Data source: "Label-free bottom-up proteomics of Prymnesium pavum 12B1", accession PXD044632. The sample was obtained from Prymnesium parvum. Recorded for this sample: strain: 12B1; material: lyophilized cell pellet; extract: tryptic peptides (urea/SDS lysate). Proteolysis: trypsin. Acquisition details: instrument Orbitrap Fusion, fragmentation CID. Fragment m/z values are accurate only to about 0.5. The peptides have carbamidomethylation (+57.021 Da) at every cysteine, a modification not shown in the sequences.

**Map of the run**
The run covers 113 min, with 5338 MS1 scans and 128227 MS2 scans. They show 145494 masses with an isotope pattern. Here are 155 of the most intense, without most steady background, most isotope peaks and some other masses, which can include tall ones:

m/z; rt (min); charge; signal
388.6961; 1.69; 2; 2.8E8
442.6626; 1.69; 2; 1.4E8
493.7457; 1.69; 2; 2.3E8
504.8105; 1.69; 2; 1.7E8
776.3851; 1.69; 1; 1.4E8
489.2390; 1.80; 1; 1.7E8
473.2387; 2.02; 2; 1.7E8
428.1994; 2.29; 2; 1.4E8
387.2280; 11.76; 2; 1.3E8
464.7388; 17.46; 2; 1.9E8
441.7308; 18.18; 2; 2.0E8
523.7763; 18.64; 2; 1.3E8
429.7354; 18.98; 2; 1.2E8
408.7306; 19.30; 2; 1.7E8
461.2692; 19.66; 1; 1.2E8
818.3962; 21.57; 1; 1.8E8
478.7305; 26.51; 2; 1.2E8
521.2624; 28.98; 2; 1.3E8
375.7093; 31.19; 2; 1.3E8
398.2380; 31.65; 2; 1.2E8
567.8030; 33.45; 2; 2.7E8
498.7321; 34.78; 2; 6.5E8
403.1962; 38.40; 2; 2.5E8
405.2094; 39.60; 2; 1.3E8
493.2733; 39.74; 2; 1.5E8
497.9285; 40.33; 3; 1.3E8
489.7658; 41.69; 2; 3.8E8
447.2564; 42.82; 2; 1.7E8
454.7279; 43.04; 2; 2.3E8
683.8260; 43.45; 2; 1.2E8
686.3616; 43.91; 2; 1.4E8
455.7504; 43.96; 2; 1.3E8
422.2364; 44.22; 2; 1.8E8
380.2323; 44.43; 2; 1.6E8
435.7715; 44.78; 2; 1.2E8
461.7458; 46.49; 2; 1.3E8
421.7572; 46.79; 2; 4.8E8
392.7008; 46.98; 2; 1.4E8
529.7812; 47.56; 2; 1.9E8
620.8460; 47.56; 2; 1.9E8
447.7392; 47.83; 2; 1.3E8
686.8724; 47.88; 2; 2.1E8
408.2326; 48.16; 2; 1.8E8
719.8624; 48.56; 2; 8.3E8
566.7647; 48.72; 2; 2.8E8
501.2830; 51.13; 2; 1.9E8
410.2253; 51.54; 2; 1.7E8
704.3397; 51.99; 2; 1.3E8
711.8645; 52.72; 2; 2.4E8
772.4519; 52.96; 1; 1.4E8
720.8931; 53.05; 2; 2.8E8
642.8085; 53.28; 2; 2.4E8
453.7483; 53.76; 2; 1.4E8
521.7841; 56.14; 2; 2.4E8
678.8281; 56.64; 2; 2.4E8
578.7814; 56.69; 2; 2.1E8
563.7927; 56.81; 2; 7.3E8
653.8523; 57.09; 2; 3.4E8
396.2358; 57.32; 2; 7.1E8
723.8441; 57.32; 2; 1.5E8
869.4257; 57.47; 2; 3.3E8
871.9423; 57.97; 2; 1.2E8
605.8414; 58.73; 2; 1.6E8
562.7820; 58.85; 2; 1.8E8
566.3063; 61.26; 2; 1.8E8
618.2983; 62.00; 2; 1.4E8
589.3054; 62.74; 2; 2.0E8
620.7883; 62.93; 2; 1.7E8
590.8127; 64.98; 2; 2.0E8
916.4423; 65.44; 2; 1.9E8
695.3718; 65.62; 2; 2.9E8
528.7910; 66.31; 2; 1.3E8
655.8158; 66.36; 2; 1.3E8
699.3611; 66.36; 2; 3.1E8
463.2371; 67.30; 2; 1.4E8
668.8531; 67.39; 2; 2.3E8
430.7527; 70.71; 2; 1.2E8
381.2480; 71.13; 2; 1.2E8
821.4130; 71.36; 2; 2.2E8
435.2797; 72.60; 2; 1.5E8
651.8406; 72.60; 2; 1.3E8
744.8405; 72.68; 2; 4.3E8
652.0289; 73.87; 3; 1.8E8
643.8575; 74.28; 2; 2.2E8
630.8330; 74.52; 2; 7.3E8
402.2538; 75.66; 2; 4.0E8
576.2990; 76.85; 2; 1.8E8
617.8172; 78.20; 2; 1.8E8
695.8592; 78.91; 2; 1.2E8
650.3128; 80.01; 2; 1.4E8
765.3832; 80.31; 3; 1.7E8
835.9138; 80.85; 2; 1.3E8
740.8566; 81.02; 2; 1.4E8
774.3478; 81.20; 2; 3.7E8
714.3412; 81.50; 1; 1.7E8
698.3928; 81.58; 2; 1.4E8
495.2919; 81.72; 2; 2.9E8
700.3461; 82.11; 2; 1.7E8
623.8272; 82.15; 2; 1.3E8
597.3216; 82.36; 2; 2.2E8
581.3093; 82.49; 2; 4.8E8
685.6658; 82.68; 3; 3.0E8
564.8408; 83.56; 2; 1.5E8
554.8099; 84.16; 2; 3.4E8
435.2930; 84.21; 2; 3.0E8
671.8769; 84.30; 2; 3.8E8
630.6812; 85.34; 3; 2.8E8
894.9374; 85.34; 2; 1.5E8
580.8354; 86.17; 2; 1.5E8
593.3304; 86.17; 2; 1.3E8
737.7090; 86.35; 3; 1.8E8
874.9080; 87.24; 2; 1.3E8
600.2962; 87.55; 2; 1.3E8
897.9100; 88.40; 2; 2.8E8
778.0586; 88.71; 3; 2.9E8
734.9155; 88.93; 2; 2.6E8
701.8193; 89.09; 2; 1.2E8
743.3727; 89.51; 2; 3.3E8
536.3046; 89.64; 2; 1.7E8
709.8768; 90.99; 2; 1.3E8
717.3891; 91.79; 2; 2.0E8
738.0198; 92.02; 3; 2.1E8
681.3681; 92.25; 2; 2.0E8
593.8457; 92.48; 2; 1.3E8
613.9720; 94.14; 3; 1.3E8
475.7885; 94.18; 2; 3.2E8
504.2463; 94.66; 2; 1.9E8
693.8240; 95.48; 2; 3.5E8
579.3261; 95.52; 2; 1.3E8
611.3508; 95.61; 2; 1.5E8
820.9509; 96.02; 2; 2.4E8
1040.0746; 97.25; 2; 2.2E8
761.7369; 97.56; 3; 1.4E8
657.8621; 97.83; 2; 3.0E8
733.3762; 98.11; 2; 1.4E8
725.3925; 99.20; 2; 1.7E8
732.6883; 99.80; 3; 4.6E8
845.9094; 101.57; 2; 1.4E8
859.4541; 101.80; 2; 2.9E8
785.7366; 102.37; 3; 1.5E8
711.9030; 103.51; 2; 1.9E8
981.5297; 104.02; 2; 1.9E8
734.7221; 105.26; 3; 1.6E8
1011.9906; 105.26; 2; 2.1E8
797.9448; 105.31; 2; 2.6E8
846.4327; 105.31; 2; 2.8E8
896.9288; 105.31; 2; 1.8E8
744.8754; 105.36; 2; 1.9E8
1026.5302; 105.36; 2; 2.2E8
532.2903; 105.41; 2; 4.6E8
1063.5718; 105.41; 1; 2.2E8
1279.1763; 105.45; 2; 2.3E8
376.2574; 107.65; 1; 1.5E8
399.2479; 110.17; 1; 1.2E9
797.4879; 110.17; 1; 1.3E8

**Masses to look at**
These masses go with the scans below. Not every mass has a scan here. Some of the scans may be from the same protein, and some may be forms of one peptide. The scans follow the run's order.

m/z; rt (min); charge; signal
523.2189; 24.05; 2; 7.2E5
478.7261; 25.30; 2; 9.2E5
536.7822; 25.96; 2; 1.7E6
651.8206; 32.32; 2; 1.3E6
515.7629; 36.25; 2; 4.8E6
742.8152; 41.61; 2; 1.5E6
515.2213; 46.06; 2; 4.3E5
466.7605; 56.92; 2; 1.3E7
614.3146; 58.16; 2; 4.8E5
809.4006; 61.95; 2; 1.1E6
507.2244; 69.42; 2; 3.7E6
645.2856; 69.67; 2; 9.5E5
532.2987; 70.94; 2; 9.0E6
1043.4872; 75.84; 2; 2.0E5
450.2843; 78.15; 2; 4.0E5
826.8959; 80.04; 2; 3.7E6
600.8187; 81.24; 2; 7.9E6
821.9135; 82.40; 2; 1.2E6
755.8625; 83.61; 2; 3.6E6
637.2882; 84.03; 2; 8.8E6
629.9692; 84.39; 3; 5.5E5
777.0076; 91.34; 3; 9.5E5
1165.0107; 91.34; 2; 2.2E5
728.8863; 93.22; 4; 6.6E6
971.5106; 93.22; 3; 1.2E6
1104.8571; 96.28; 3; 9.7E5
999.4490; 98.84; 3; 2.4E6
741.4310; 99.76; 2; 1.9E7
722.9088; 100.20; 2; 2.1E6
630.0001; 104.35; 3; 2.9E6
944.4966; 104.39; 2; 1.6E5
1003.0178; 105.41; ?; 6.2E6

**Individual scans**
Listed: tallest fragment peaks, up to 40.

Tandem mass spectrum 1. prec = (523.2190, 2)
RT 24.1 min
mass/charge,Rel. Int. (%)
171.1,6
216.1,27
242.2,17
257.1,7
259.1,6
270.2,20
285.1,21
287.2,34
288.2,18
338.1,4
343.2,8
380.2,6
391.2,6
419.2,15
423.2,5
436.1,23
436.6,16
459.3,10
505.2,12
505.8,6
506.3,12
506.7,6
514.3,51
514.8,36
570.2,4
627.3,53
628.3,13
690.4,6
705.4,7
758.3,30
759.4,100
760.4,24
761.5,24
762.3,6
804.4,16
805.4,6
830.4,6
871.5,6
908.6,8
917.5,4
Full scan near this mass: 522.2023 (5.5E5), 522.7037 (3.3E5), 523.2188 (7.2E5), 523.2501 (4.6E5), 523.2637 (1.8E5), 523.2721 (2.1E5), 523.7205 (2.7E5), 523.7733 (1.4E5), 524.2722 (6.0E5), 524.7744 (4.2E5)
Fragment matches: 259.1 = y2-NH3; 270.2 = b3-H2O; 391.2 = a4; 419.2 = b4; 423.2 = y3; 436.1 = y7^2+; 514.3 = precursor-H2O^2+; 570.2 = y4; 627.3 = y5; 628.3 = y5 isotope; 758.3 = y6; 871.5 = y7
Leading candidate: SSLMGM[Oxidation]M[Oxidation]EK
P(correct): 99%
Source protein: Rab GDP dissociation inhibitor (AB1Y20_017789, A0AB34JPE9)

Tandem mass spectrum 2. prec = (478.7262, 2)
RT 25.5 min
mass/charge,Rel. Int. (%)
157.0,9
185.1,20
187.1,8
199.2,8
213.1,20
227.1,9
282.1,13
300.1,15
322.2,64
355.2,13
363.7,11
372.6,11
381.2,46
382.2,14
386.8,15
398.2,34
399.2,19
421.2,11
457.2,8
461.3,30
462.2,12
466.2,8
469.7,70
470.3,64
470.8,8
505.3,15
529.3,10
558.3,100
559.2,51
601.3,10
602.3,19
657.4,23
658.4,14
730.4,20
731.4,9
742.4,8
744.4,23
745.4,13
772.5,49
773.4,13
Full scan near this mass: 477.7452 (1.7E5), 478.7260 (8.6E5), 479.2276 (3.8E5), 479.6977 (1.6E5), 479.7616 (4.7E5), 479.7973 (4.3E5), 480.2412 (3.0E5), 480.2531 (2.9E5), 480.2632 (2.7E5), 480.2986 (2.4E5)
Fragment matches: 185.1 = a2; 187.1 = y2-NH3; 213.1 = b2; 282.1 = b3-H2O; 300.1 = b3; 381.2 = b4-H2O or y4-NH3; 398.2 = y4; 421.2 = y8^2+; 469.7 = precursor-H2O^2+; 558.3 = y5; 657.4 = y6; 744.4 = y7; 745.4 = y7 isotope
Leading candidate: DPSVCPPGK
P(correct): 99%
Source protein: Prolycopene isomerase (crtISO, A0A2D2AH26)

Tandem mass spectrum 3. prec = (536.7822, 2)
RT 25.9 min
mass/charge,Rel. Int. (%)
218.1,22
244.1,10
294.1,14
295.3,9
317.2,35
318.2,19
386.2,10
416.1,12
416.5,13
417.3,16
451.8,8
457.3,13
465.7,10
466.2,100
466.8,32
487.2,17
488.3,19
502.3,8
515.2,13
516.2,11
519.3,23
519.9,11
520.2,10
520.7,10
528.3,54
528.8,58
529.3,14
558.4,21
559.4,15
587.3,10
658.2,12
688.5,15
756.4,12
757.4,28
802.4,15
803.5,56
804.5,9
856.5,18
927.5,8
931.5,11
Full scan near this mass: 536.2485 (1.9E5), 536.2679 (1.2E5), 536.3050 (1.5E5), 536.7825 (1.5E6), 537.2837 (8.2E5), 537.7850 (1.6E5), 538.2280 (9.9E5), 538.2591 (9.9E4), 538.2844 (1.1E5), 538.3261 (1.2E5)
Fragment matches: 218.1 = y2; 244.1 = y5^2+; 317.2 = y3; 386.2 = b4; 416.1 = y4; 466.2 = y9^2+; 487.2 = y5; 515.2 = b5; 528.3 = precursor-H2O^2+; 558.4 = y6; 756.4 = b8; 802.4 = y8
Leading candidate: AAQDEAAVVAK
P(correct): 99%
Source protein: Uncharacterized protein (AB1Y20_010063, A0AB34K7U1)

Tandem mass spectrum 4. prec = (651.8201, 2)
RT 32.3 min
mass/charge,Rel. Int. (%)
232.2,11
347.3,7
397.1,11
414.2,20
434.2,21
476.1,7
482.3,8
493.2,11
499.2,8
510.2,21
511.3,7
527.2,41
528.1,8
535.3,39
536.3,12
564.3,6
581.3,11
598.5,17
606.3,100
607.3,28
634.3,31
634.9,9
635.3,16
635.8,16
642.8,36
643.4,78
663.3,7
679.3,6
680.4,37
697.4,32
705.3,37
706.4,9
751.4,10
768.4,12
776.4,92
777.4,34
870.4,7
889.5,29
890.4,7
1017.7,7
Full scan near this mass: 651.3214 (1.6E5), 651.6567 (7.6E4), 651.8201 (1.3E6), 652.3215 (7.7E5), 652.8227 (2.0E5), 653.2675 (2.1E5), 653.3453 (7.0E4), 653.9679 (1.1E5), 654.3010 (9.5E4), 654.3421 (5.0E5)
Fragment matches: 232.2 = y2; 347.3 = y3; 397.1 = b4-NH3; 414.2 = b4; 434.2 = y4; 499.2 = a5; 510.2 = b5-NH3; 511.3 = b5-NH3 isotope; 527.2 = b5; 528.1 = b5 isotope; 535.3 = y5; 536.3 = y5 isotope; 581.3 = b6-NH3; 606.3 = y6; 607.3 = y6 isotope; 642.8 = precursor-H2O^2+; 679.3 = b7-H2O; 680.4 = b7-NH3; 697.4 = b7; 705.3 = y7; 706.4 = y7 isotope; 751.4 = b8-NH3; 768.4 = b8; 776.4 = y8; 777.4 = y8 isotope; 889.5 = y9; 890.4 = y9 isotope; 1017.7 = y10
Leading candidate: NGNQIAVATSDGR
P(correct): 99%
Source protein: Uncharacterized protein (AB1Y20_010063, A0AB34K7U1)

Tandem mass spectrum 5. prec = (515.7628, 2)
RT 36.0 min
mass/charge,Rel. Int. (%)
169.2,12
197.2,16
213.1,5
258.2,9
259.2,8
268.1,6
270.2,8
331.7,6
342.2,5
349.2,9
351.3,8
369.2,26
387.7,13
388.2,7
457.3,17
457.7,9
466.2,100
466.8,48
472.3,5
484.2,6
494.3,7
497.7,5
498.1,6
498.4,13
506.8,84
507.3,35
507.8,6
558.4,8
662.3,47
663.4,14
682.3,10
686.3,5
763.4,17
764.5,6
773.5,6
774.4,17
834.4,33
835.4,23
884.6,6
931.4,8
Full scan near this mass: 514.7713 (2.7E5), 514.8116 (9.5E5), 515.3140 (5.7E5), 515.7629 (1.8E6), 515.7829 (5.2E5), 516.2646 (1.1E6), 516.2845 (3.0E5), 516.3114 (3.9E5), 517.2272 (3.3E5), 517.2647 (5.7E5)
Fragment matches: 169.2 = a2; 197.2 = b2; 268.1 = b3; 331.7 = y6^2+; 349.2 = y3; 351.3 = b4-H2O; 369.2 = b4; 457.3 = y9-H2O^2+; 466.2 = b5; 506.8 = precursor-H2O^2+; 662.3 = y6; 663.4 = y6 isotope; 682.3 = b7; 763.4 = y7; 764.5 = y7 isotope; 834.4 = y8; 835.4 = y8 isotope; 884.6 = b9; 931.4 = y9
Leading candidate: VPATPTDAMK
P(correct): 99%
Source protein: Rab GDP dissociation inhibitor (AB1Y20_017789, A0AB34JPE9)

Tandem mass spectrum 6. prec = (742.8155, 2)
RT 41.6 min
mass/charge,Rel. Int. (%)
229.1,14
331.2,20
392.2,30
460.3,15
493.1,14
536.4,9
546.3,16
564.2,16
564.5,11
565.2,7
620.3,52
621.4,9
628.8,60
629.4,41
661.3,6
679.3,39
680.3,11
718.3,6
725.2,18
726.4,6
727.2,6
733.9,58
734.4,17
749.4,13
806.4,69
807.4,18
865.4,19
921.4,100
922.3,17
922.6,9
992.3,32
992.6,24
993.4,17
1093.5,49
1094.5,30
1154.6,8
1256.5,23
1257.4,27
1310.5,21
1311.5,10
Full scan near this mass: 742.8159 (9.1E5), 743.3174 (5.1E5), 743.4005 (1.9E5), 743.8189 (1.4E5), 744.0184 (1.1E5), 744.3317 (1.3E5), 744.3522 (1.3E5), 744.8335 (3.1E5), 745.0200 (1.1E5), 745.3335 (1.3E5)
Fragment matches: 229.1 = b2; 331.2 = y3; 392.2 = b3; 460.3 = y4; 493.1 = b4; 536.4 = a5; 546.3 = b5-H2O; 564.2 = b5; 620.3 = y5; 621.4 = y5 isotope; 628.8 = y11^2+; 661.3 = b6-H2O; 679.3 = b6; 680.3 = b6 isotope; 718.3 = b7-H2O; 733.9 = precursor-H2O^2+; 749.4 = y6; 806.4 = y7; 807.4 = y7 isotope; 865.4 = b8; 921.4 = y8; 922.3 = y8 isotope; 992.3 = y9; 1093.5 = y10; 1094.5 = y10 isotope; 1154.6 = b10; 1256.5 = y11; 1310.5 = b12; 1311.5 = b12 isotope
Leading candidate: VEYTADGECEGVR
P(correct): 99%
Source protein: Rab GDP dissociation inhibitor (AB1Y20_017789, A0AB34JPE9)

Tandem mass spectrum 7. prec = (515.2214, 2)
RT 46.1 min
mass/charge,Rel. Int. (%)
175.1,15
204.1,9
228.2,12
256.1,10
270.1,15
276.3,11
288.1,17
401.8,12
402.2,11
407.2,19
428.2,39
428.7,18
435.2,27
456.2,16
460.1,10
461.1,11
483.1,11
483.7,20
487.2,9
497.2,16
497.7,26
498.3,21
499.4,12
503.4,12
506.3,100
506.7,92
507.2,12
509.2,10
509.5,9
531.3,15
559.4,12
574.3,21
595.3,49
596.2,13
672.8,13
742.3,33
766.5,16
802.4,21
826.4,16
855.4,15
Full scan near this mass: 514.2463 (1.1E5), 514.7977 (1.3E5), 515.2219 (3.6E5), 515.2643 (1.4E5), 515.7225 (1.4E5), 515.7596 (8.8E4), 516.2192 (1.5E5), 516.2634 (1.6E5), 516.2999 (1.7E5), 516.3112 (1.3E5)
Against scan 1, this peptide measures about 16.00 Da lighter. Moved by the same mass, divided by the ion's charge: scan 1's y3 to 407.2, y6 to 742.3, y7 to 855.4, y7^2+ to 428.2.
Fragment matches: 175.1 = b2; 270.1 = b3-H2O; 276.3 = y2; 288.1 = b3; 407.2 = y3; 428.2 = y7^2+; 435.2 = b4; 506.3 = precursor-H2O^2+; 595.3 = y5; 596.2 = y5 isotope; 742.3 = y6; 855.4 = y7
Leading candidate: SSLM[Oxidation]GMMEK
P(correct): 90%
Lower-ranked matches: SSLMGM[Oxidation]MEK, probability 5%
Too few site-determining ions to place the modification firmly.
Source protein: Rab GDP dissociation inhibitor (AB1Y20_017789, A0AB34JPE9)

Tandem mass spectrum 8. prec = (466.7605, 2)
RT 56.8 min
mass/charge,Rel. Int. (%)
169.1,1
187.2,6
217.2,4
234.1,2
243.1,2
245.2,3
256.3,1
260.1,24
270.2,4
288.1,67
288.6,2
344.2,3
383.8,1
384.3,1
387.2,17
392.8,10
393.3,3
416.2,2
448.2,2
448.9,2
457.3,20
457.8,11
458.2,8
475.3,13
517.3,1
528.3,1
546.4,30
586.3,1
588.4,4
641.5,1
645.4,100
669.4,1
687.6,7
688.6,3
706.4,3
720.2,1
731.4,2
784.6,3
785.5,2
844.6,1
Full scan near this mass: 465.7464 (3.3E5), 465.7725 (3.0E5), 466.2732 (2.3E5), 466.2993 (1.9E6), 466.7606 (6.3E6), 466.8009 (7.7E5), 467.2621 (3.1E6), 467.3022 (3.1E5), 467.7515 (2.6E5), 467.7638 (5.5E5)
Fragment matches: 217.2 = y2-NH3; 260.1 = a2; 270.2 = b2-H2O; 288.1 = b2; 387.2 = b3; 457.3 = y5-H2O; 457.8 = precursor-H2O^2+; 475.3 = y5; 546.4 = y6; 586.3 = b6; 645.4 = y7
Leading candidate: TWVAGALSK
P(correct): 99%
Source protein: Rab GDP dissociation inhibitor (AB1Y20_017789, A0AB34JPE9)

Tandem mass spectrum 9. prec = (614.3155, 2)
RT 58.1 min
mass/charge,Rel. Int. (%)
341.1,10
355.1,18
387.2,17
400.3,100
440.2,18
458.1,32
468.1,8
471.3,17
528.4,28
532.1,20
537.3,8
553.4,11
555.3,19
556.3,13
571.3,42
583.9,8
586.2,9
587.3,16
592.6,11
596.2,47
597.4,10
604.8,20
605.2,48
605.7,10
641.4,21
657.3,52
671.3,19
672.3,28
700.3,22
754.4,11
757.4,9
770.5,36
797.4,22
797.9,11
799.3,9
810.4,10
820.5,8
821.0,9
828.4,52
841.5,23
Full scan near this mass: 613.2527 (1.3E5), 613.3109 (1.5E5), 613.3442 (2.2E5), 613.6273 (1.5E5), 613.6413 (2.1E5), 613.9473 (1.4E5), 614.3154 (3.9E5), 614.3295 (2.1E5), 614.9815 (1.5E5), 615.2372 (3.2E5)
Fragment matches: 387.2 = b4; 400.3 = y4; 440.2 = b5-H2O; 458.1 = b5; 528.4 = y5; 571.3 = b6; 605.2 = precursor-H2O^2+; 657.3 = y6; 700.3 = b7; 770.5 = y7; 810.4 = b8-H2O; 828.4 = b8; 841.5 = y8
Leading candidate: DSLAAIEQPAGR
P(correct): 99%
Source protein: SURF1-like protein (AB1Y20_005590, A0AB34J4K7)

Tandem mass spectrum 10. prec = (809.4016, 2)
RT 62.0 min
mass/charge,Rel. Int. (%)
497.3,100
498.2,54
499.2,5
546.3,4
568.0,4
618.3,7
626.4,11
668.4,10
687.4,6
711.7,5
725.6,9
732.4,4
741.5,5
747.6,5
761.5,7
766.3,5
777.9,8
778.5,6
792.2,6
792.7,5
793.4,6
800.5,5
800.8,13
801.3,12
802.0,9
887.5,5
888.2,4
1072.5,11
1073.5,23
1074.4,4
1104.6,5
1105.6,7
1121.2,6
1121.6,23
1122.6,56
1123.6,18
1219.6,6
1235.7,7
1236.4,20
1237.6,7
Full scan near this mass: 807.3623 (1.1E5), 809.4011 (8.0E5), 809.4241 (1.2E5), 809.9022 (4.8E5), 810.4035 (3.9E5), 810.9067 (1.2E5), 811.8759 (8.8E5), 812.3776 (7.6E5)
Fragment matches: none made
Leading candidate: no peptide assigned

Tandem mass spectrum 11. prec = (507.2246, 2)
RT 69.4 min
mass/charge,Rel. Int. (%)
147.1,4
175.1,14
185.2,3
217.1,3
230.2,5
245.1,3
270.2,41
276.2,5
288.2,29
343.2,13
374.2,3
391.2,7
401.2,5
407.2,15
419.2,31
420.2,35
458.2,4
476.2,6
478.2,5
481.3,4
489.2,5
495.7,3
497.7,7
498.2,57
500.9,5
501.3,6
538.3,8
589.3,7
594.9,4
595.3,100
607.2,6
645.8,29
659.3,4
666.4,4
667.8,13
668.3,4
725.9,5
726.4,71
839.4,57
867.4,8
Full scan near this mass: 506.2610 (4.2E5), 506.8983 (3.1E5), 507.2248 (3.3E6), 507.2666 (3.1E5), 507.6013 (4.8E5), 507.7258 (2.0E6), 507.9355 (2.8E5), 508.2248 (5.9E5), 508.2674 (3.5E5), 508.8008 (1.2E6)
Compared with scan 7, this peptide measures about 15.99 Da lighter. Recurring here: scan 7's b2, b3, y2, y3 and y5. Moved by the same mass, divided by the ion's charge: that scan's b4 to 419.2, y6 to 726.4, y7 to 839.4, y7^2+ to 420.2.
Fragment matches: 175.1 = b2; 276.2 = y2; 288.2 = b3; 391.2 = a4; 401.2 = b4-H2O; 407.2 = y3; 419.2 = b4; 420.2 = y7^2+; 458.2 = b5-H2O; 476.2 = b5; 498.2 = precursor-H2O^2+; 538.3 = y4; 589.3 = b6-H2O; 595.3 = y5; 607.2 = b6; 726.4 = y6; 839.4 = y7; 867.4 = b8
Leading candidate: SSLMGMMEK
P(correct): 99%
Source protein: Rab GDP dissociation inhibitor (AB1Y20_017789, A0AB34JPE9)

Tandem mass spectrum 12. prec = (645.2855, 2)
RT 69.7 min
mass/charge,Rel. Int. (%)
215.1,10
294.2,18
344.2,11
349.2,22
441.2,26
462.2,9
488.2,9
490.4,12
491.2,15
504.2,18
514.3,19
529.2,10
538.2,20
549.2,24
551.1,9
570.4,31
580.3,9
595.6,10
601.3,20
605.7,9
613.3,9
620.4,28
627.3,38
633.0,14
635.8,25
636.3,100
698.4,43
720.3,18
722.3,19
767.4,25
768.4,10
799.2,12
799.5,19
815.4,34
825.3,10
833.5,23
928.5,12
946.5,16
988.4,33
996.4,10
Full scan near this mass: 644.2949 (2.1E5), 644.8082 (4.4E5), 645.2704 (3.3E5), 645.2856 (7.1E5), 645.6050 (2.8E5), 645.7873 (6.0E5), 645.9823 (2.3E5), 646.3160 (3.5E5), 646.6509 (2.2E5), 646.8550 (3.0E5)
Fragment matches: 215.1 = b2; 294.2 = y2; 344.2 = b3; 441.2 = y3; 491.2 = b4; 538.2 = y9^2+; 570.4 = y4; 636.3 = precursor-H2O^2+; 698.4 = y6; 720.3 = b7; 799.5 = y7; 946.5 = y8; 996.4 = b9
Leading candidate: VDEM[Oxidation]TGAEFFK
P(correct): 99%
Source protein: Rab GDP dissociation inhibitor (AB1Y20_017789, A0AB34JPE9)

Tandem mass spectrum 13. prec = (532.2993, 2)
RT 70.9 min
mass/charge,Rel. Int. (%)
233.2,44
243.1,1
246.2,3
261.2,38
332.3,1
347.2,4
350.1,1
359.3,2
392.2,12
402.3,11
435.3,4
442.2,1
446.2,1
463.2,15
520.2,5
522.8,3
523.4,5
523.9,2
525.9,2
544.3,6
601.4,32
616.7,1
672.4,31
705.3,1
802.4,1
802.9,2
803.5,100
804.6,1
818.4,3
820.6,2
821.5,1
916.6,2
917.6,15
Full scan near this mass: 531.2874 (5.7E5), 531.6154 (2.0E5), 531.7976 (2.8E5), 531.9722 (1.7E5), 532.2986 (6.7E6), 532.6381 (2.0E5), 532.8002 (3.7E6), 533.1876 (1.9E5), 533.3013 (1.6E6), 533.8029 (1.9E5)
Fragment matches: 233.2 = a2; 246.2 = y2; 261.2 = b2; 359.3 = y3; 392.2 = b3; 402.3 = y8^2+; 435.3 = a4; 463.2 = b4; 520.2 = b5; 523.4 = precursor-H2O^2+; 544.3 = y5; 601.4 = y6; 672.4 = y7; 803.5 = y8; 804.6 = y8 isotope; 818.4 = b8; 917.6 = b9
Leading candidate: FIMAGGQLVK
P(correct): 99%
Source protein: Rab GDP dissociation inhibitor (AB1Y20_017789, A0AB34JPE9)

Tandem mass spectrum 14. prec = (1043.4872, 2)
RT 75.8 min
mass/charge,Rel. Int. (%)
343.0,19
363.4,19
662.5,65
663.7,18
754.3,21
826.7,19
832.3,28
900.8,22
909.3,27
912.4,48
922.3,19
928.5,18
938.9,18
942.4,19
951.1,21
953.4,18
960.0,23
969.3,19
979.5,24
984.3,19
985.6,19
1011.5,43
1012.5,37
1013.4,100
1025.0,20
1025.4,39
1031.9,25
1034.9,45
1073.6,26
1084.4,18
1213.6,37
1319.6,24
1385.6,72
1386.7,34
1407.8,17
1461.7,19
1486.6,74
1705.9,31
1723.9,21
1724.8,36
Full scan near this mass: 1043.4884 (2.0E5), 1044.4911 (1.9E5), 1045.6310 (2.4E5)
Fragment matches: 363.4 = y3; 662.5 = y6; 912.4 = y8; 1013.4 = y9; 1034.9 = precursor-H2O^2+; 1073.6 = b11; 1084.4 = y10; 1213.6 = y11; 1385.6 = y13; 1386.7 = y13 isotope; 1486.6 = y14; 1705.9 = b17-H2O; 1723.9 = b17
Leading candidate: SVVQSVTGDEATSYGEISEK
P(correct): 90%
Source protein: ELMO domain-containing protein (AB1Y20_010203, A0AB34K879)

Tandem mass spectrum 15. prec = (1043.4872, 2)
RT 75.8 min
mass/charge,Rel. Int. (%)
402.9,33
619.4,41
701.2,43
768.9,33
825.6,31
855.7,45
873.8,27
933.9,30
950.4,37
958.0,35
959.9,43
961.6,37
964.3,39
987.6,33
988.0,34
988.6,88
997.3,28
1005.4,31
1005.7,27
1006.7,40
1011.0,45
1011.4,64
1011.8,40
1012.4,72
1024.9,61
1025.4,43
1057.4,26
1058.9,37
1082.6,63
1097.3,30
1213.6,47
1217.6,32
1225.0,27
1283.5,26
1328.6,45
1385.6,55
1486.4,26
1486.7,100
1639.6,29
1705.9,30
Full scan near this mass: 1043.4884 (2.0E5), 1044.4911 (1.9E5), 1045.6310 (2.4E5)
The same precursor as scan 14 and at about the same time. Recurring here: scan 14's y11, y13 and y14.
Fragment matches: 825.6 = y7; 950.4 = y18^2+; 1213.6 = y11; 1328.6 = y12; 1385.6 = y13; 1486.7 = y14
Leading candidate: SVVQSVTGDEATSYGEISEK
P(correct): 90%
Source protein: ELMO domain-containing protein (AB1Y20_010203, A0AB34K879)

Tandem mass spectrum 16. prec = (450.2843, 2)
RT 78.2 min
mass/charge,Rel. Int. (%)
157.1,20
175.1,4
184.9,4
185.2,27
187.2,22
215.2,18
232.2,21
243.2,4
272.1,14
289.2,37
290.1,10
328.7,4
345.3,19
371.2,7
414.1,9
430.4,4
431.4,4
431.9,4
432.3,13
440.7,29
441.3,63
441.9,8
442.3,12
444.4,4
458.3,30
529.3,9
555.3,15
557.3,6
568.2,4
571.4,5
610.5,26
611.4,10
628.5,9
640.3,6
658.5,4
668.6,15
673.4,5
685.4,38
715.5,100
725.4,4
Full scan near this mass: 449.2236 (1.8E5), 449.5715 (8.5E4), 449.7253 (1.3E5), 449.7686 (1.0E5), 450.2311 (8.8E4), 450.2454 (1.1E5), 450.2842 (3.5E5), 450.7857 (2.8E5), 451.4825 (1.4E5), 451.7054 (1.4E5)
Fragment matches: 157.1 = a2 or y1-H2O; 175.1 = y1; 185.2 = b2; 215.2 = y2-NH3; 232.2 = y2; 272.1 = b3; 345.3 = y3; 441.3 = precursor-H2O^2+; 458.3 = y4; 555.3 = b6; 571.4 = y5; 610.5 = y6-H2O; 628.5 = y6; 668.6 = b7; 715.5 = y7; 725.4 = b8
Leading candidate: AISGLLLGR
P(correct): 99%
Source protein: Citrate transporter-like domain-containing protein (AB1Y20_000365, A0AB34K550)

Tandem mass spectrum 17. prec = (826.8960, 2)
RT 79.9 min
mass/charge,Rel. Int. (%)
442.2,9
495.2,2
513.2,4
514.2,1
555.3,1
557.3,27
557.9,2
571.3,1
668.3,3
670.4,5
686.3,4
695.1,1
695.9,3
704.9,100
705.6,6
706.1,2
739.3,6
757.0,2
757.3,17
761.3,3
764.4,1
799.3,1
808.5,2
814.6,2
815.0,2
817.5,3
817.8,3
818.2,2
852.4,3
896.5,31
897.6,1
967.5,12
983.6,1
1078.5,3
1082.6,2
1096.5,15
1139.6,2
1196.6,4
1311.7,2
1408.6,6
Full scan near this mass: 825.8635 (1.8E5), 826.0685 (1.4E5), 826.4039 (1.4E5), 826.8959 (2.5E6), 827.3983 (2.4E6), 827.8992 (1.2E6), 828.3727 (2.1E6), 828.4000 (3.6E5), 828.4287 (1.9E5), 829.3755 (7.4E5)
Fragment matches: 442.2 = y4-H2O; 557.3 = y5; 571.3 = b6; 668.3 = b7-H2O; 670.4 = y6; 686.3 = b7; 695.9 = y14-H2O^2+; 704.9 = y14^2+; 739.3 = b8-H2O; 757.3 = b8; 761.3 = y15^2+; 818.2 = precursor-H2O^2+; 896.5 = y8; 897.6 = y8 isotope; 967.5 = y9; 1078.5 = b11-H2O; 1096.5 = b11; 1139.6 = y11; 1196.6 = y12; 1408.6 = y14
Leading candidate: MLPDGGDAPELPEGVR
P(correct): 99%
Source protein: Prolycopene isomerase (crtISO, A0A2D2AH26)

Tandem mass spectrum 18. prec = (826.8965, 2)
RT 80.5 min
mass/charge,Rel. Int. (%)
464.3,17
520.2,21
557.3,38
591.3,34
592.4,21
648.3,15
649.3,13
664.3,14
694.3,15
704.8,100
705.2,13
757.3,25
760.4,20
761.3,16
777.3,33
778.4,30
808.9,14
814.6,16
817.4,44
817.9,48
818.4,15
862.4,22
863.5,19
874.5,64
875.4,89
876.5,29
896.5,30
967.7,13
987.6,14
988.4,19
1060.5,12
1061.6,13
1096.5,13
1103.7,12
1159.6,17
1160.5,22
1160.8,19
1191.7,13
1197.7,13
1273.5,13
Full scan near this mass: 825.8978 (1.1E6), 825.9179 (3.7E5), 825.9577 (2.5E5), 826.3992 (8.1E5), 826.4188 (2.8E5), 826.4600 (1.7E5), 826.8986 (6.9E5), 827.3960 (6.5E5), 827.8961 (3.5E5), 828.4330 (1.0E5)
Same precursor as scan 17. Shared peaks include that scan's b8, b11, y5, y8, y9 and y14^2+.
Fragment matches: 557.3 = y5; 704.8 = y14^2+; 757.3 = b8; 817.9 = precursor-H2O^2+; 896.5 = y8; 967.7 = y9; 1096.5 = b11
Leading candidate: MLPDGGDAPELPEGVR
P(correct): 90%
Source protein: Prolycopene isomerase (crtISO, A0A2D2AH26)

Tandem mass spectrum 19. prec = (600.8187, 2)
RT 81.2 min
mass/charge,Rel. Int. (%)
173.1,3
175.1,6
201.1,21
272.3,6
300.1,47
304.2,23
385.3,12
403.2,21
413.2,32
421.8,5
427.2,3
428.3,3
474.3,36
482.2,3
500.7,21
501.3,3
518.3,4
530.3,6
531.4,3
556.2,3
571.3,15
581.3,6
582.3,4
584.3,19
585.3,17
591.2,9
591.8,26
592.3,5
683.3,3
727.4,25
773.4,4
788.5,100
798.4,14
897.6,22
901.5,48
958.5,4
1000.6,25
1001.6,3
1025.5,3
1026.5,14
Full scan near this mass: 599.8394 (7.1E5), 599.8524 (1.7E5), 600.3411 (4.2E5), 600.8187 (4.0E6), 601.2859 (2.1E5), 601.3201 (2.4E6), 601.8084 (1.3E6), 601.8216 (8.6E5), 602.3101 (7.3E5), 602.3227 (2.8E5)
Fragment matches: 173.1 = a2; 175.1 = y1; 201.1 = b2; 272.3 = a3; 300.1 = b3; 304.2 = y2; 385.3 = a4; 403.2 = y3; 413.2 = b4; 474.3 = y4; 500.7 = y8^2+; 571.3 = a5; 581.3 = b5-H2O; 584.3 = y5-H2O; 591.8 = precursor-H2O^2+; 727.4 = b6; 788.5 = y6; 798.4 = b7; 897.6 = b8; 901.5 = y7; 1000.6 = y8; 1001.6 = y8 isotope; 1026.5 = b9
Leading candidate: AEVLWQAVER
P(correct): 99%
Source protein: Prolycopene isomerase (crtISO, A0A2D2AH26)

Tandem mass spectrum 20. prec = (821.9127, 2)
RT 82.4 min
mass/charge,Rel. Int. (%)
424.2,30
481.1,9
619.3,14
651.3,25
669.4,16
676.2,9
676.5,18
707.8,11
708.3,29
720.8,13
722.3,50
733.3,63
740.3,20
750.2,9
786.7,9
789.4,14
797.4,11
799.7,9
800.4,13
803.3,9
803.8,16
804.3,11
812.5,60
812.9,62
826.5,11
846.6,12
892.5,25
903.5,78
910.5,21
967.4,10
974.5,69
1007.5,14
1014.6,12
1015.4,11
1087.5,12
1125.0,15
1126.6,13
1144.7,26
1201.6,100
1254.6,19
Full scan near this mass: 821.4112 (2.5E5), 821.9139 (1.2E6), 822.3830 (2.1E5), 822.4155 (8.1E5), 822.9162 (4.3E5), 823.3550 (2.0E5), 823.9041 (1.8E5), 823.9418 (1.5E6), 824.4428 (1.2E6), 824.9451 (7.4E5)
Fragment matches: 424.2 = b7-H2O; 619.3 = y7; 651.3 = b10-H2O; 669.4 = b10; 676.5 = y8; 722.3 = b11-H2O; 733.3 = y9; 740.3 = b11; 797.4 = b12; 812.9 = precursor-H2O^2+; 846.6 = y10; 892.5 = b13-H2O; 903.5 = y11; 910.5 = b13; 967.4 = b14; 974.5 = y12; 1087.5 = y13; 1144.7 = y14; 1201.6 = y15
Leading candidate: GGGGGGVGGLAGLGGGGGFGPK
P(correct): 99%
Source protein: Uncharacterized protein (AB1Y20_010063, A0AB34K7U1)

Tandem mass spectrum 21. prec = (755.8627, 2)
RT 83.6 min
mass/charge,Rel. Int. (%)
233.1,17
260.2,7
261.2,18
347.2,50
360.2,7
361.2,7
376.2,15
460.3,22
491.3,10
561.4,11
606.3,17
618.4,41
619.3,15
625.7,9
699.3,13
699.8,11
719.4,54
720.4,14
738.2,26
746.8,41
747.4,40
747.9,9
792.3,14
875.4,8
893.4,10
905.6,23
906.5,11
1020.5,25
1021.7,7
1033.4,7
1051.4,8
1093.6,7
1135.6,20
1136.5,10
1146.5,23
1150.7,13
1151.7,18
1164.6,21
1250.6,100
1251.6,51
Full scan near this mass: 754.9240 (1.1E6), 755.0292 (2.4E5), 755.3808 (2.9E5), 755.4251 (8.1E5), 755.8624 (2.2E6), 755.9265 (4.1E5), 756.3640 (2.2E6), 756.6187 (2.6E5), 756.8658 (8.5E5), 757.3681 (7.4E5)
Fragment matches: none made
Leading candidate: no reliable match

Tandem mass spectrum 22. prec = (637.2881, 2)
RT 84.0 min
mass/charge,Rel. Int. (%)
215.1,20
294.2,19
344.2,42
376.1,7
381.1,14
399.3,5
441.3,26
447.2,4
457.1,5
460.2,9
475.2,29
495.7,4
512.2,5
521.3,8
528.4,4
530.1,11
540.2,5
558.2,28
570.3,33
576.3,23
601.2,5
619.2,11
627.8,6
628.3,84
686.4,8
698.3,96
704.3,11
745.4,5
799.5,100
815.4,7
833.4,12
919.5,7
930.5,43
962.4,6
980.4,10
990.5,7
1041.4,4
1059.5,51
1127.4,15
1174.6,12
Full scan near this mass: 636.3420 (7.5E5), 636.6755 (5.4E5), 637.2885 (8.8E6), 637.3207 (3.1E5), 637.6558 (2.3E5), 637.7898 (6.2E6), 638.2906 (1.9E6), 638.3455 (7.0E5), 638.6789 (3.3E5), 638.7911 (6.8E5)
Relative to scan 12, this peptide measures about 15.99 Da lighter. Recurring here: that scan's b2, b3, y2, y3, y4, y6 and y7. Shifted by that mass, divided by the ion's charge: scan 12's b4 to 475.2, b7 to 704.3, b9 to 980.4, y8 to 930.5, y9^2+ to 530.1.
Fragment matches: 215.1 = b2; 294.2 = y2; 344.2 = b3; 441.3 = y3; 447.2 = a4; 457.1 = b4-H2O; 475.2 = b4; 521.3 = y9-H2O^2+; 530.1 = y9^2+; 558.2 = b5-H2O; 570.3 = y4; 576.3 = b5; 628.3 = precursor-H2O^2+; 686.4 = b7-H2O; 698.3 = y6; 704.3 = b7; 799.5 = y7; 815.4 = b8-H2O; 833.4 = b8; 930.5 = y8; 962.4 = b9-H2O; 980.4 = b9; 1041.4 = y9-H2O; 1059.5 = y9; 1127.4 = b10; 1174.6 = y10
Leading candidate: VDEMTGAEFFK
P(correct): 99%
Source protein: Rab GDP dissociation inhibitor (AB1Y20_017789, A0AB34JPE9)

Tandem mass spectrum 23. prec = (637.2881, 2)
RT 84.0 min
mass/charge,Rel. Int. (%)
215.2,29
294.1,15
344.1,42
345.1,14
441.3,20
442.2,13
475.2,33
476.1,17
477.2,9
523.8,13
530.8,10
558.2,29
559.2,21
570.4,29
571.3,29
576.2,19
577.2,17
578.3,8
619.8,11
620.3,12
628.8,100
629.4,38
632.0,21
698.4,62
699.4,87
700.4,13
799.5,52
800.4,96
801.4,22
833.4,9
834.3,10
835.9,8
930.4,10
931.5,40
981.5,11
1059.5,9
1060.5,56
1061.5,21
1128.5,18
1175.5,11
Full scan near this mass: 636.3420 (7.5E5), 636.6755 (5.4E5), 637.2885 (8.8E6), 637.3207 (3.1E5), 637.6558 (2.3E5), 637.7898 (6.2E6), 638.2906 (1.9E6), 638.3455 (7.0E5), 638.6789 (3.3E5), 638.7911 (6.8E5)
Same precursor as scan 22 and at about the same time. Recurring here: scan 22's b8, y2, y3, y4, y6, y7, y8 and y9.
Fragment matches: 215.2 = b2; 294.1 = y2; 344.1 = b3; 441.3 = y3; 475.2 = b4; 558.2 = b5-H2O; 570.4 = y4; 576.2 = b5; 698.4 = y6; 799.5 = y7; 833.4 = b8; 930.4 = y8; 1059.5 = y9
Leading candidate: VDEMTGAEFFK
P(correct): 99%
Source protein: Rab GDP dissociation inhibitor (AB1Y20_017789, A0AB34JPE9)

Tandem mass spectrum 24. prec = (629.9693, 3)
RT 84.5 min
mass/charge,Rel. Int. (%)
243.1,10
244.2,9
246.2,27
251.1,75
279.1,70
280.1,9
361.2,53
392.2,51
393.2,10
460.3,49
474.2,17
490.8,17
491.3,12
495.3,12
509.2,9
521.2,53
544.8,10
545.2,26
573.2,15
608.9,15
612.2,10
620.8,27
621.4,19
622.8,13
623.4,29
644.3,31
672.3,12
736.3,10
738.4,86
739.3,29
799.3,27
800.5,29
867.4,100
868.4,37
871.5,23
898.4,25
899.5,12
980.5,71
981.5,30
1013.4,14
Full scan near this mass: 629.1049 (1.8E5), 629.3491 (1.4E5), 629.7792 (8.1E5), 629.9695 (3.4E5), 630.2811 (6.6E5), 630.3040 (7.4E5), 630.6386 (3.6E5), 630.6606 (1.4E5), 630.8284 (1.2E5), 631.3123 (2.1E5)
Fragment matches: 244.2 = y2; 474.2 = y4; 509.2 = b8^2+; 544.8 = b9^2+; 545.2 = y5; 573.2 = b10^2+; 622.8 = b11^2+; 644.3 = y6; 672.3 = b12^2+; 800.5 = y8; 871.5 = y9 or b16^2+
Leading candidate: M[Oxidation]AQFTHWVAGVVADDPK
P(correct): 90%
Source protein: Rab GDP dissociation inhibitor (AB1Y20_017789, A0AB34JPE9)

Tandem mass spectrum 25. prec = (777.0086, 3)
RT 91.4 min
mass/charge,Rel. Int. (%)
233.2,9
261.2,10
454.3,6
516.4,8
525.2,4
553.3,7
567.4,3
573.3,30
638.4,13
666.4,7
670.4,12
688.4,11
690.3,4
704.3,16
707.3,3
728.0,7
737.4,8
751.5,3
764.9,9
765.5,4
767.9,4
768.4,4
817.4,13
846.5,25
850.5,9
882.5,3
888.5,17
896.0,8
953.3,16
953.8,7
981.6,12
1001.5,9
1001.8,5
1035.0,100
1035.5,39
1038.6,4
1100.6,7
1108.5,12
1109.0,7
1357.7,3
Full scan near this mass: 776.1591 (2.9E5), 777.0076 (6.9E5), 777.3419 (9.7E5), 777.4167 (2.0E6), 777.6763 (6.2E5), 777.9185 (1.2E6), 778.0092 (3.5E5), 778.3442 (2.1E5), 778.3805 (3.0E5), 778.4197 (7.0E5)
Fragment matches: 233.2 = a2; 261.2 = b2; 638.4 = b5; 670.4 = b10^2+; 707.3 = y12^2+; 764.9 = y13^2+; 846.5 = y14^2+; 882.5 = b14-H2O^2+; 888.5 = a7; 896.0 = y15^2+; 953.3 = y16^2+; 1108.5 = y18^2+
Leading candidate: IFYDVYDM[Oxidation]FEPTEDGTKDK
P(correct): 90%
Source protein: Rab GDP dissociation inhibitor (AB1Y20_017789, A0AB34JPE9)

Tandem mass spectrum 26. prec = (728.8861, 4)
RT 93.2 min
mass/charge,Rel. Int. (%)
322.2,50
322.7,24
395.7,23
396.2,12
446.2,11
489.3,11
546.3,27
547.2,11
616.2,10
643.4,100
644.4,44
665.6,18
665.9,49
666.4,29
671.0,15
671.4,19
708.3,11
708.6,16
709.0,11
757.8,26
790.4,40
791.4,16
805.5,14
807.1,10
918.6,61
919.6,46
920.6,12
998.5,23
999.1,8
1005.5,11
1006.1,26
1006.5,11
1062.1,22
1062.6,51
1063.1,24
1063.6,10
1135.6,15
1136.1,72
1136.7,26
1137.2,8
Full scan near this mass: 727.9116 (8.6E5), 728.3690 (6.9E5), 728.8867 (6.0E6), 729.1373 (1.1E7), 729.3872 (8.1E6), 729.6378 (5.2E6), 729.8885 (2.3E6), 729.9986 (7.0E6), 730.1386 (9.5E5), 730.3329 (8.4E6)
Fragment matches: 322.2 = y7^2+; 489.3 = y5; 546.3 = y6; 547.2 = y6 isotope; 643.4 = y7; 644.4 = y7 isotope; 665.9 = y20^3+; 671.0 = b20^3+; 708.6 = b21^3+; 757.8 = b22^3+; 790.4 = y8; 791.4 = y8 isotope; 805.5 = b8; 918.6 = b9; 919.6 = b9 isotope; 1005.5 = b20^2+; 1062.1 = b21^2+; 1135.6 = b22^2+
Leading candidate: AIALLDHAIPGTQEAGSHQVIFPGGTVGR
P(correct): 90%
Source protein: Rab GDP dissociation inhibitor (AB1Y20_017789, A0AB34JPE9)

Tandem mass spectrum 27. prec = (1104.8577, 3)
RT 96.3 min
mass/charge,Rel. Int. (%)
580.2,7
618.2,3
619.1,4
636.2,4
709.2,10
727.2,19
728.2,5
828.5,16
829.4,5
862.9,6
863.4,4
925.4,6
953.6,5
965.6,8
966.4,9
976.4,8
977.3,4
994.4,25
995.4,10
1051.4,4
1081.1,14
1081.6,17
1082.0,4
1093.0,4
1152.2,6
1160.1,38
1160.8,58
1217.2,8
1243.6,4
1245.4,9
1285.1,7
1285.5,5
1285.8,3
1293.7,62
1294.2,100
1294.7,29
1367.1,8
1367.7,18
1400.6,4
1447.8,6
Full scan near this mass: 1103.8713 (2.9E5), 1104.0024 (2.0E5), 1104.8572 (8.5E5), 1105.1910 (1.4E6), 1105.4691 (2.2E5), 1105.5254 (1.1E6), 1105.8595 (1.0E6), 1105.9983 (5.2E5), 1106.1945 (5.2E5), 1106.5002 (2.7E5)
Fragment matches: 580.2 = b5; 709.2 = b6-H2O; 727.2 = b6; 728.2 = b6 isotope; 828.5 = y7; 829.4 = y7 isotope; 863.4 = b8-H2O; 953.6 = y19^2+; 965.6 = y8; 976.4 = b9-H2O; 977.3 = b9-H2O isotope; 994.4 = b9; 995.4 = b9 isotope; 1051.4 = b10; 1081.1 = y22^2+; 1160.1 = y24^2+; 1245.4 = y26^2+; 1293.7 = y11; 1367.1 = y28^2+
Leading candidate: CGDSCFPGIGTPSAAASGAIAANTLHPVSEQIR
P(correct): 90%
Source protein: Prolycopene isomerase (crtISO, A0A2D2AH26)

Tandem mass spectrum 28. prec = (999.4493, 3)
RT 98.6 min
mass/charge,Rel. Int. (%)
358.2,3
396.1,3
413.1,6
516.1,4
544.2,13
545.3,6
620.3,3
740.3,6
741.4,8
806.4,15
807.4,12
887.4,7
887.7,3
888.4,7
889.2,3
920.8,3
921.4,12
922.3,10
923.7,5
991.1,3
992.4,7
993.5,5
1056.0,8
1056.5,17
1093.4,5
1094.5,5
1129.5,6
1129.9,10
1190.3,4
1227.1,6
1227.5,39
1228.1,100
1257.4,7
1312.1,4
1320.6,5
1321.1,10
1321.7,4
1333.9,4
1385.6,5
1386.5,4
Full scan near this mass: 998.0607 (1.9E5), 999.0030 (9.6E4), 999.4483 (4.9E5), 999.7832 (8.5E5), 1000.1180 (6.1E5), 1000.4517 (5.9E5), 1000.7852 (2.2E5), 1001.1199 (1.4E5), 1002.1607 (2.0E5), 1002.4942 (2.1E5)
Compared with scan 6, the neutral mass is about 1511.71 Da heavier. Shared peaks include that scan's y5, y7, y8, y9 and y10.
Fragment matches: 358.2 = b3; 544.2 = b5; 545.3 = b5 isotope; 620.3 = y5; 740.3 = b7; 806.4 = y7; 887.4 = b8; 920.8 = y16^2+; 921.4 = y8; 992.4 = y9; 993.5 = y9 isotope; 1056.0 = y19^2+; 1093.4 = y10; 1227.5 = y22^2+; 1320.6 = y24^2+; 1385.6 = y12; 1386.5 = y12 isotope
Leading candidate: DLEGEPVFGPDDLKVEYTADGECEGVR
P(correct): 90%
Source protein: Rab GDP dissociation inhibitor (AB1Y20_017789, A0AB34JPE9)

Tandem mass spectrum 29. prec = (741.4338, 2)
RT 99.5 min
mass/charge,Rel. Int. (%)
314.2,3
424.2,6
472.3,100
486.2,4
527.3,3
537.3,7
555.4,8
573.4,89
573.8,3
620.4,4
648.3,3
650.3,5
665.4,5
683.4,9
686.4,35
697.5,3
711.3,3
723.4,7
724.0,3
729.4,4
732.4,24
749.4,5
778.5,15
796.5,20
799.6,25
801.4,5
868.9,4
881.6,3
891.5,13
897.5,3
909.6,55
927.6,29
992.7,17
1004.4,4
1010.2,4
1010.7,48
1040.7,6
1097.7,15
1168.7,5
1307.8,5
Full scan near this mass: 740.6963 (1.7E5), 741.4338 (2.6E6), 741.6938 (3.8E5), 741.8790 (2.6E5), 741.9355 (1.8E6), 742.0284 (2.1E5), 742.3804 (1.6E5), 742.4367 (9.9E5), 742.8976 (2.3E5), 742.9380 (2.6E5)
Fragment matches: 314.2 = b3; 424.2 = b5-H2O; 472.3 = y4; 527.3 = a6; 537.3 = b6-H2O; 555.4 = b6; 573.4 = y5; 620.4 = y12^2+; 665.4 = b7-H2O; 683.4 = b7; 686.4 = y6; 732.4 = precursor-H2O^2+; 778.5 = b8-H2O; 796.5 = b8; 799.6 = y7; 881.6 = a9; 891.5 = b9-H2O; 909.6 = b9; 927.6 = y8; 992.7 = b10-H2O; 1010.7 = b10; 1040.7 = y9; 1097.7 = y10; 1168.7 = y11; 1307.8 = b13
Leading candidate: ELAAGLQLLTPVTR
P(correct): 99%
Source protein: Rab GDP dissociation inhibitor (AB1Y20_017789, A0AB34JPE9)

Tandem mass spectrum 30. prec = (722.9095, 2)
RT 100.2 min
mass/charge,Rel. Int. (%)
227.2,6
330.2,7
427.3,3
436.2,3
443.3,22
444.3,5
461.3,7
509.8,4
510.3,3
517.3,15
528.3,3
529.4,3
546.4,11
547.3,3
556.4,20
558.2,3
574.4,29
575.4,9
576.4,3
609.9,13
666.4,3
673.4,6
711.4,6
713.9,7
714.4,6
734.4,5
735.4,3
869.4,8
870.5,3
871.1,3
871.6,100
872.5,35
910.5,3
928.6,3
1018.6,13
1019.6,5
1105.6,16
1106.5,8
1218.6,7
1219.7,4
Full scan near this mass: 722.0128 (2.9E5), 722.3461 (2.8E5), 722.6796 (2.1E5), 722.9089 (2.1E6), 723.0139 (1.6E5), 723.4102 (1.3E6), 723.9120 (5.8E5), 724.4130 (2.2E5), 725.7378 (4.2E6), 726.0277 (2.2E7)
Fragment matches: 227.2 = b2; 427.3 = b4; 436.2 = y9^2+; 443.3 = y4-NH3; 444.3 = y4-NH3 isotope; 509.8 = y10^2+; 517.3 = y5; 546.4 = a5; 556.4 = b5-H2O; 574.4 = b5; 575.4 = b5 isotope; 609.9 = y12^2+; 666.4 = y13^2+; 673.4 = y7; 713.9 = precursor-H2O^2+; 871.6 = y9; 872.5 = y9 isotope; 910.5 = b9-H2O; 928.6 = b9; 1018.6 = y10; 1019.6 = y10 isotope; 1105.6 = y11; 1106.5 = y11 isotope; 1218.6 = y12; 1219.7 = y12 isotope
Leading candidate: LLLSFPTGVGEGVR
P(correct): 99%
Source protein: Uncharacterized protein (AB1Y20_010063, A0AB34K7U1)

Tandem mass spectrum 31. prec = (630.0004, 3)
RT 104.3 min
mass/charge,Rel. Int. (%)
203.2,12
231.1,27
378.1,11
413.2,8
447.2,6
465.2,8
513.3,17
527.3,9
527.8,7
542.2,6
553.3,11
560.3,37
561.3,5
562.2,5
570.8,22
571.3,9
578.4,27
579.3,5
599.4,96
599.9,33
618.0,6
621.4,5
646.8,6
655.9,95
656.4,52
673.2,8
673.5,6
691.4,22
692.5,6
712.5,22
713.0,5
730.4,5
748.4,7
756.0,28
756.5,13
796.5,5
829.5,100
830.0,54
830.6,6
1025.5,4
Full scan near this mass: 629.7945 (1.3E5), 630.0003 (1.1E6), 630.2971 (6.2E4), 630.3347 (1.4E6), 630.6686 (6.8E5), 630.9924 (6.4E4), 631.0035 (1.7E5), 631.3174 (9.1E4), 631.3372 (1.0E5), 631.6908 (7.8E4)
Fragment matches: 203.2 = a2; 231.1 = b2; 378.1 = b3; 447.2 = b4-H2O; 465.2 = b4; 527.3 = y9^2+; 553.3 = y15^3+; 560.3 = b5-H2O; 561.3 = b5-H2O isotope; 570.8 = y10^2+; 578.4 = b5; 579.3 = b5 isotope; 599.4 = y11^2+; 655.9 = y12^2+; 691.4 = b6; 692.5 = b6 isotope; 712.5 = y13^2+; 730.4 = b7-H2O; 748.4 = b7; 756.0 = y14^2+; 829.5 = y15^2+
Leading candidate: TEFSIIGSPLAHEAFLR
P(correct): 90%
Source protein: Prolycopene isomerase (crtISO, A0A2D2AH26)

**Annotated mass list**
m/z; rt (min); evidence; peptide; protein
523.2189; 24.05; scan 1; SSLMGM[Oxidation]M[Oxidation]EK; Rab GDP dissociation inhibitor (A0AB34JPE9)
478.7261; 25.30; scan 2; DPSVCPPGK; crtISO
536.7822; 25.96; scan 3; AAQDEAAVVAK; Uncharacterized protein (A0AB34K7U1)
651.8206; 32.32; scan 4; NGNQIAVATSDGR; Uncharacterized protein (A0AB34K7U1)
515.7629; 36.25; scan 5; VPATPTDAMK; Rab GDP dissociation inhibitor (A0AB34JPE9)
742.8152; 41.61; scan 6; VEYTADGECEGVR; Rab GDP dissociation inhibitor (A0AB34JPE9)
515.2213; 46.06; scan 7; SSLM[Oxidation]GMMEK (site uncertain); Rab GDP dissociation inhibitor (A0AB34JPE9)
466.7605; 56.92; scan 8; TWVAGALSK; Rab GDP dissociation inhibitor (A0AB34JPE9)
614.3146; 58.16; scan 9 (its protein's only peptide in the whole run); DSLAAIEQPAGR; SURF1-like protein (A0AB34J4K7) (rests on one peptide)
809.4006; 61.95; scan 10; unknown; -
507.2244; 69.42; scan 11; SSLMGMMEK; Rab GDP dissociation inhibitor (A0AB34JPE9)
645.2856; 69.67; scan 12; VDEM[Oxidation]TGAEFFK; Rab GDP dissociation inhibitor (A0AB34JPE9)
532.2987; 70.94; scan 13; FIMAGGQLVK; Rab GDP dissociation inhibitor (A0AB34JPE9)
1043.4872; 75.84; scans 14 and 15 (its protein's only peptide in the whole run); SVVQSVTGDEATSYGEISEK; ELMO domain-containing protein (A0AB34K879) (rests on one peptide)
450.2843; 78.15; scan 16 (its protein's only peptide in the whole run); AISGLLLGR; Citrate transporter-like domain-containing protein (A0AB34K550) (rests on one peptide)
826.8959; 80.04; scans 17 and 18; MLPDGGDAPELPEGVR; crtISO
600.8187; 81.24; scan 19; AEVLWQAVER; crtISO
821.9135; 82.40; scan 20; GGGGGGVGGLAGLGGGGGFGPK; Uncharacterized protein (A0AB34K7U1)
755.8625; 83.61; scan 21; unknown; -
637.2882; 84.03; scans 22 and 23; VDEMTGAEFFK; Rab GDP dissociation inhibitor (A0AB34JPE9)
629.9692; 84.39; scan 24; M[Oxidation]AQFTHWVAGVVADDPK; Rab GDP dissociation inhibitor (A0AB34JPE9)
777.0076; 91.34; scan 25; IFYDVYDM[Oxidation]FEPTEDGTKDK; Rab GDP dissociation inhibitor (A0AB34JPE9)
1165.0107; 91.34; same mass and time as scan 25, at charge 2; IFYDVYDM[Oxidation]FEPTEDGTKDK; Rab GDP dissociation inhibitor (A0AB34JPE9)
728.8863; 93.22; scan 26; AIALLDHAIPGTQEAGSHQVIFPGGTVGR; Rab GDP dissociation inhibitor (A0AB34JPE9)
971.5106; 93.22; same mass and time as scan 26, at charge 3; AIALLDHAIPGTQEAGSHQVIFPGGTVGR; Rab GDP dissociation inhibitor (A0AB34JPE9)
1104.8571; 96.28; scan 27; CGDSCFPGIGTPSAAASGAIAANTLHPVSEQIR; crtISO
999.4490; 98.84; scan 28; DLEGEPVFGPDDLKVEYTADGECEGVR; Rab GDP dissociation inhibitor (A0AB34JPE9)
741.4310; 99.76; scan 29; ELAAGLQLLTPVTR; Rab GDP dissociation inhibitor (A0AB34JPE9)
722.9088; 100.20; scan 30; LLLSFPTGVGEGVR; Uncharacterized protein (A0AB34K7U1)
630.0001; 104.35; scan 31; TEFSIIGSPLAHEAFLR; crtISO
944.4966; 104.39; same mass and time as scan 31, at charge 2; TEFSIIGSPLAHEAFLR; crtISO
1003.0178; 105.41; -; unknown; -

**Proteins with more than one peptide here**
- Scans 1, 5, 6, 7, 8, 11, 12, 13, 22, 23, 24, 25, 26, 28 and 29: 11 peptides of Rab GDP dissociation inhibitor (AB1Y20_017789, A0AB34JPE9). These scans cover residues 87-96, 128-146, 149-174, 179-189, 272-298, 329-357 and 402-434 of its 475 residues.
- Scans 2, 17, 18, 19, 27 and 31: 5 peptides of Prolycopene isomerase (crtISO, A0A2D2AH26). These scans cover residues 403-418, 481-489, 523-532, 541-557 and 600-632 of its 675 residues.
- Scans 3, 4, 20 and 30: 4 peptides of Uncharacterized protein (AB1Y20_010063, A0AB34K7U1). These scans cover residues 24-34, 156-169, 292-304 and 509-530 of its 572 residues.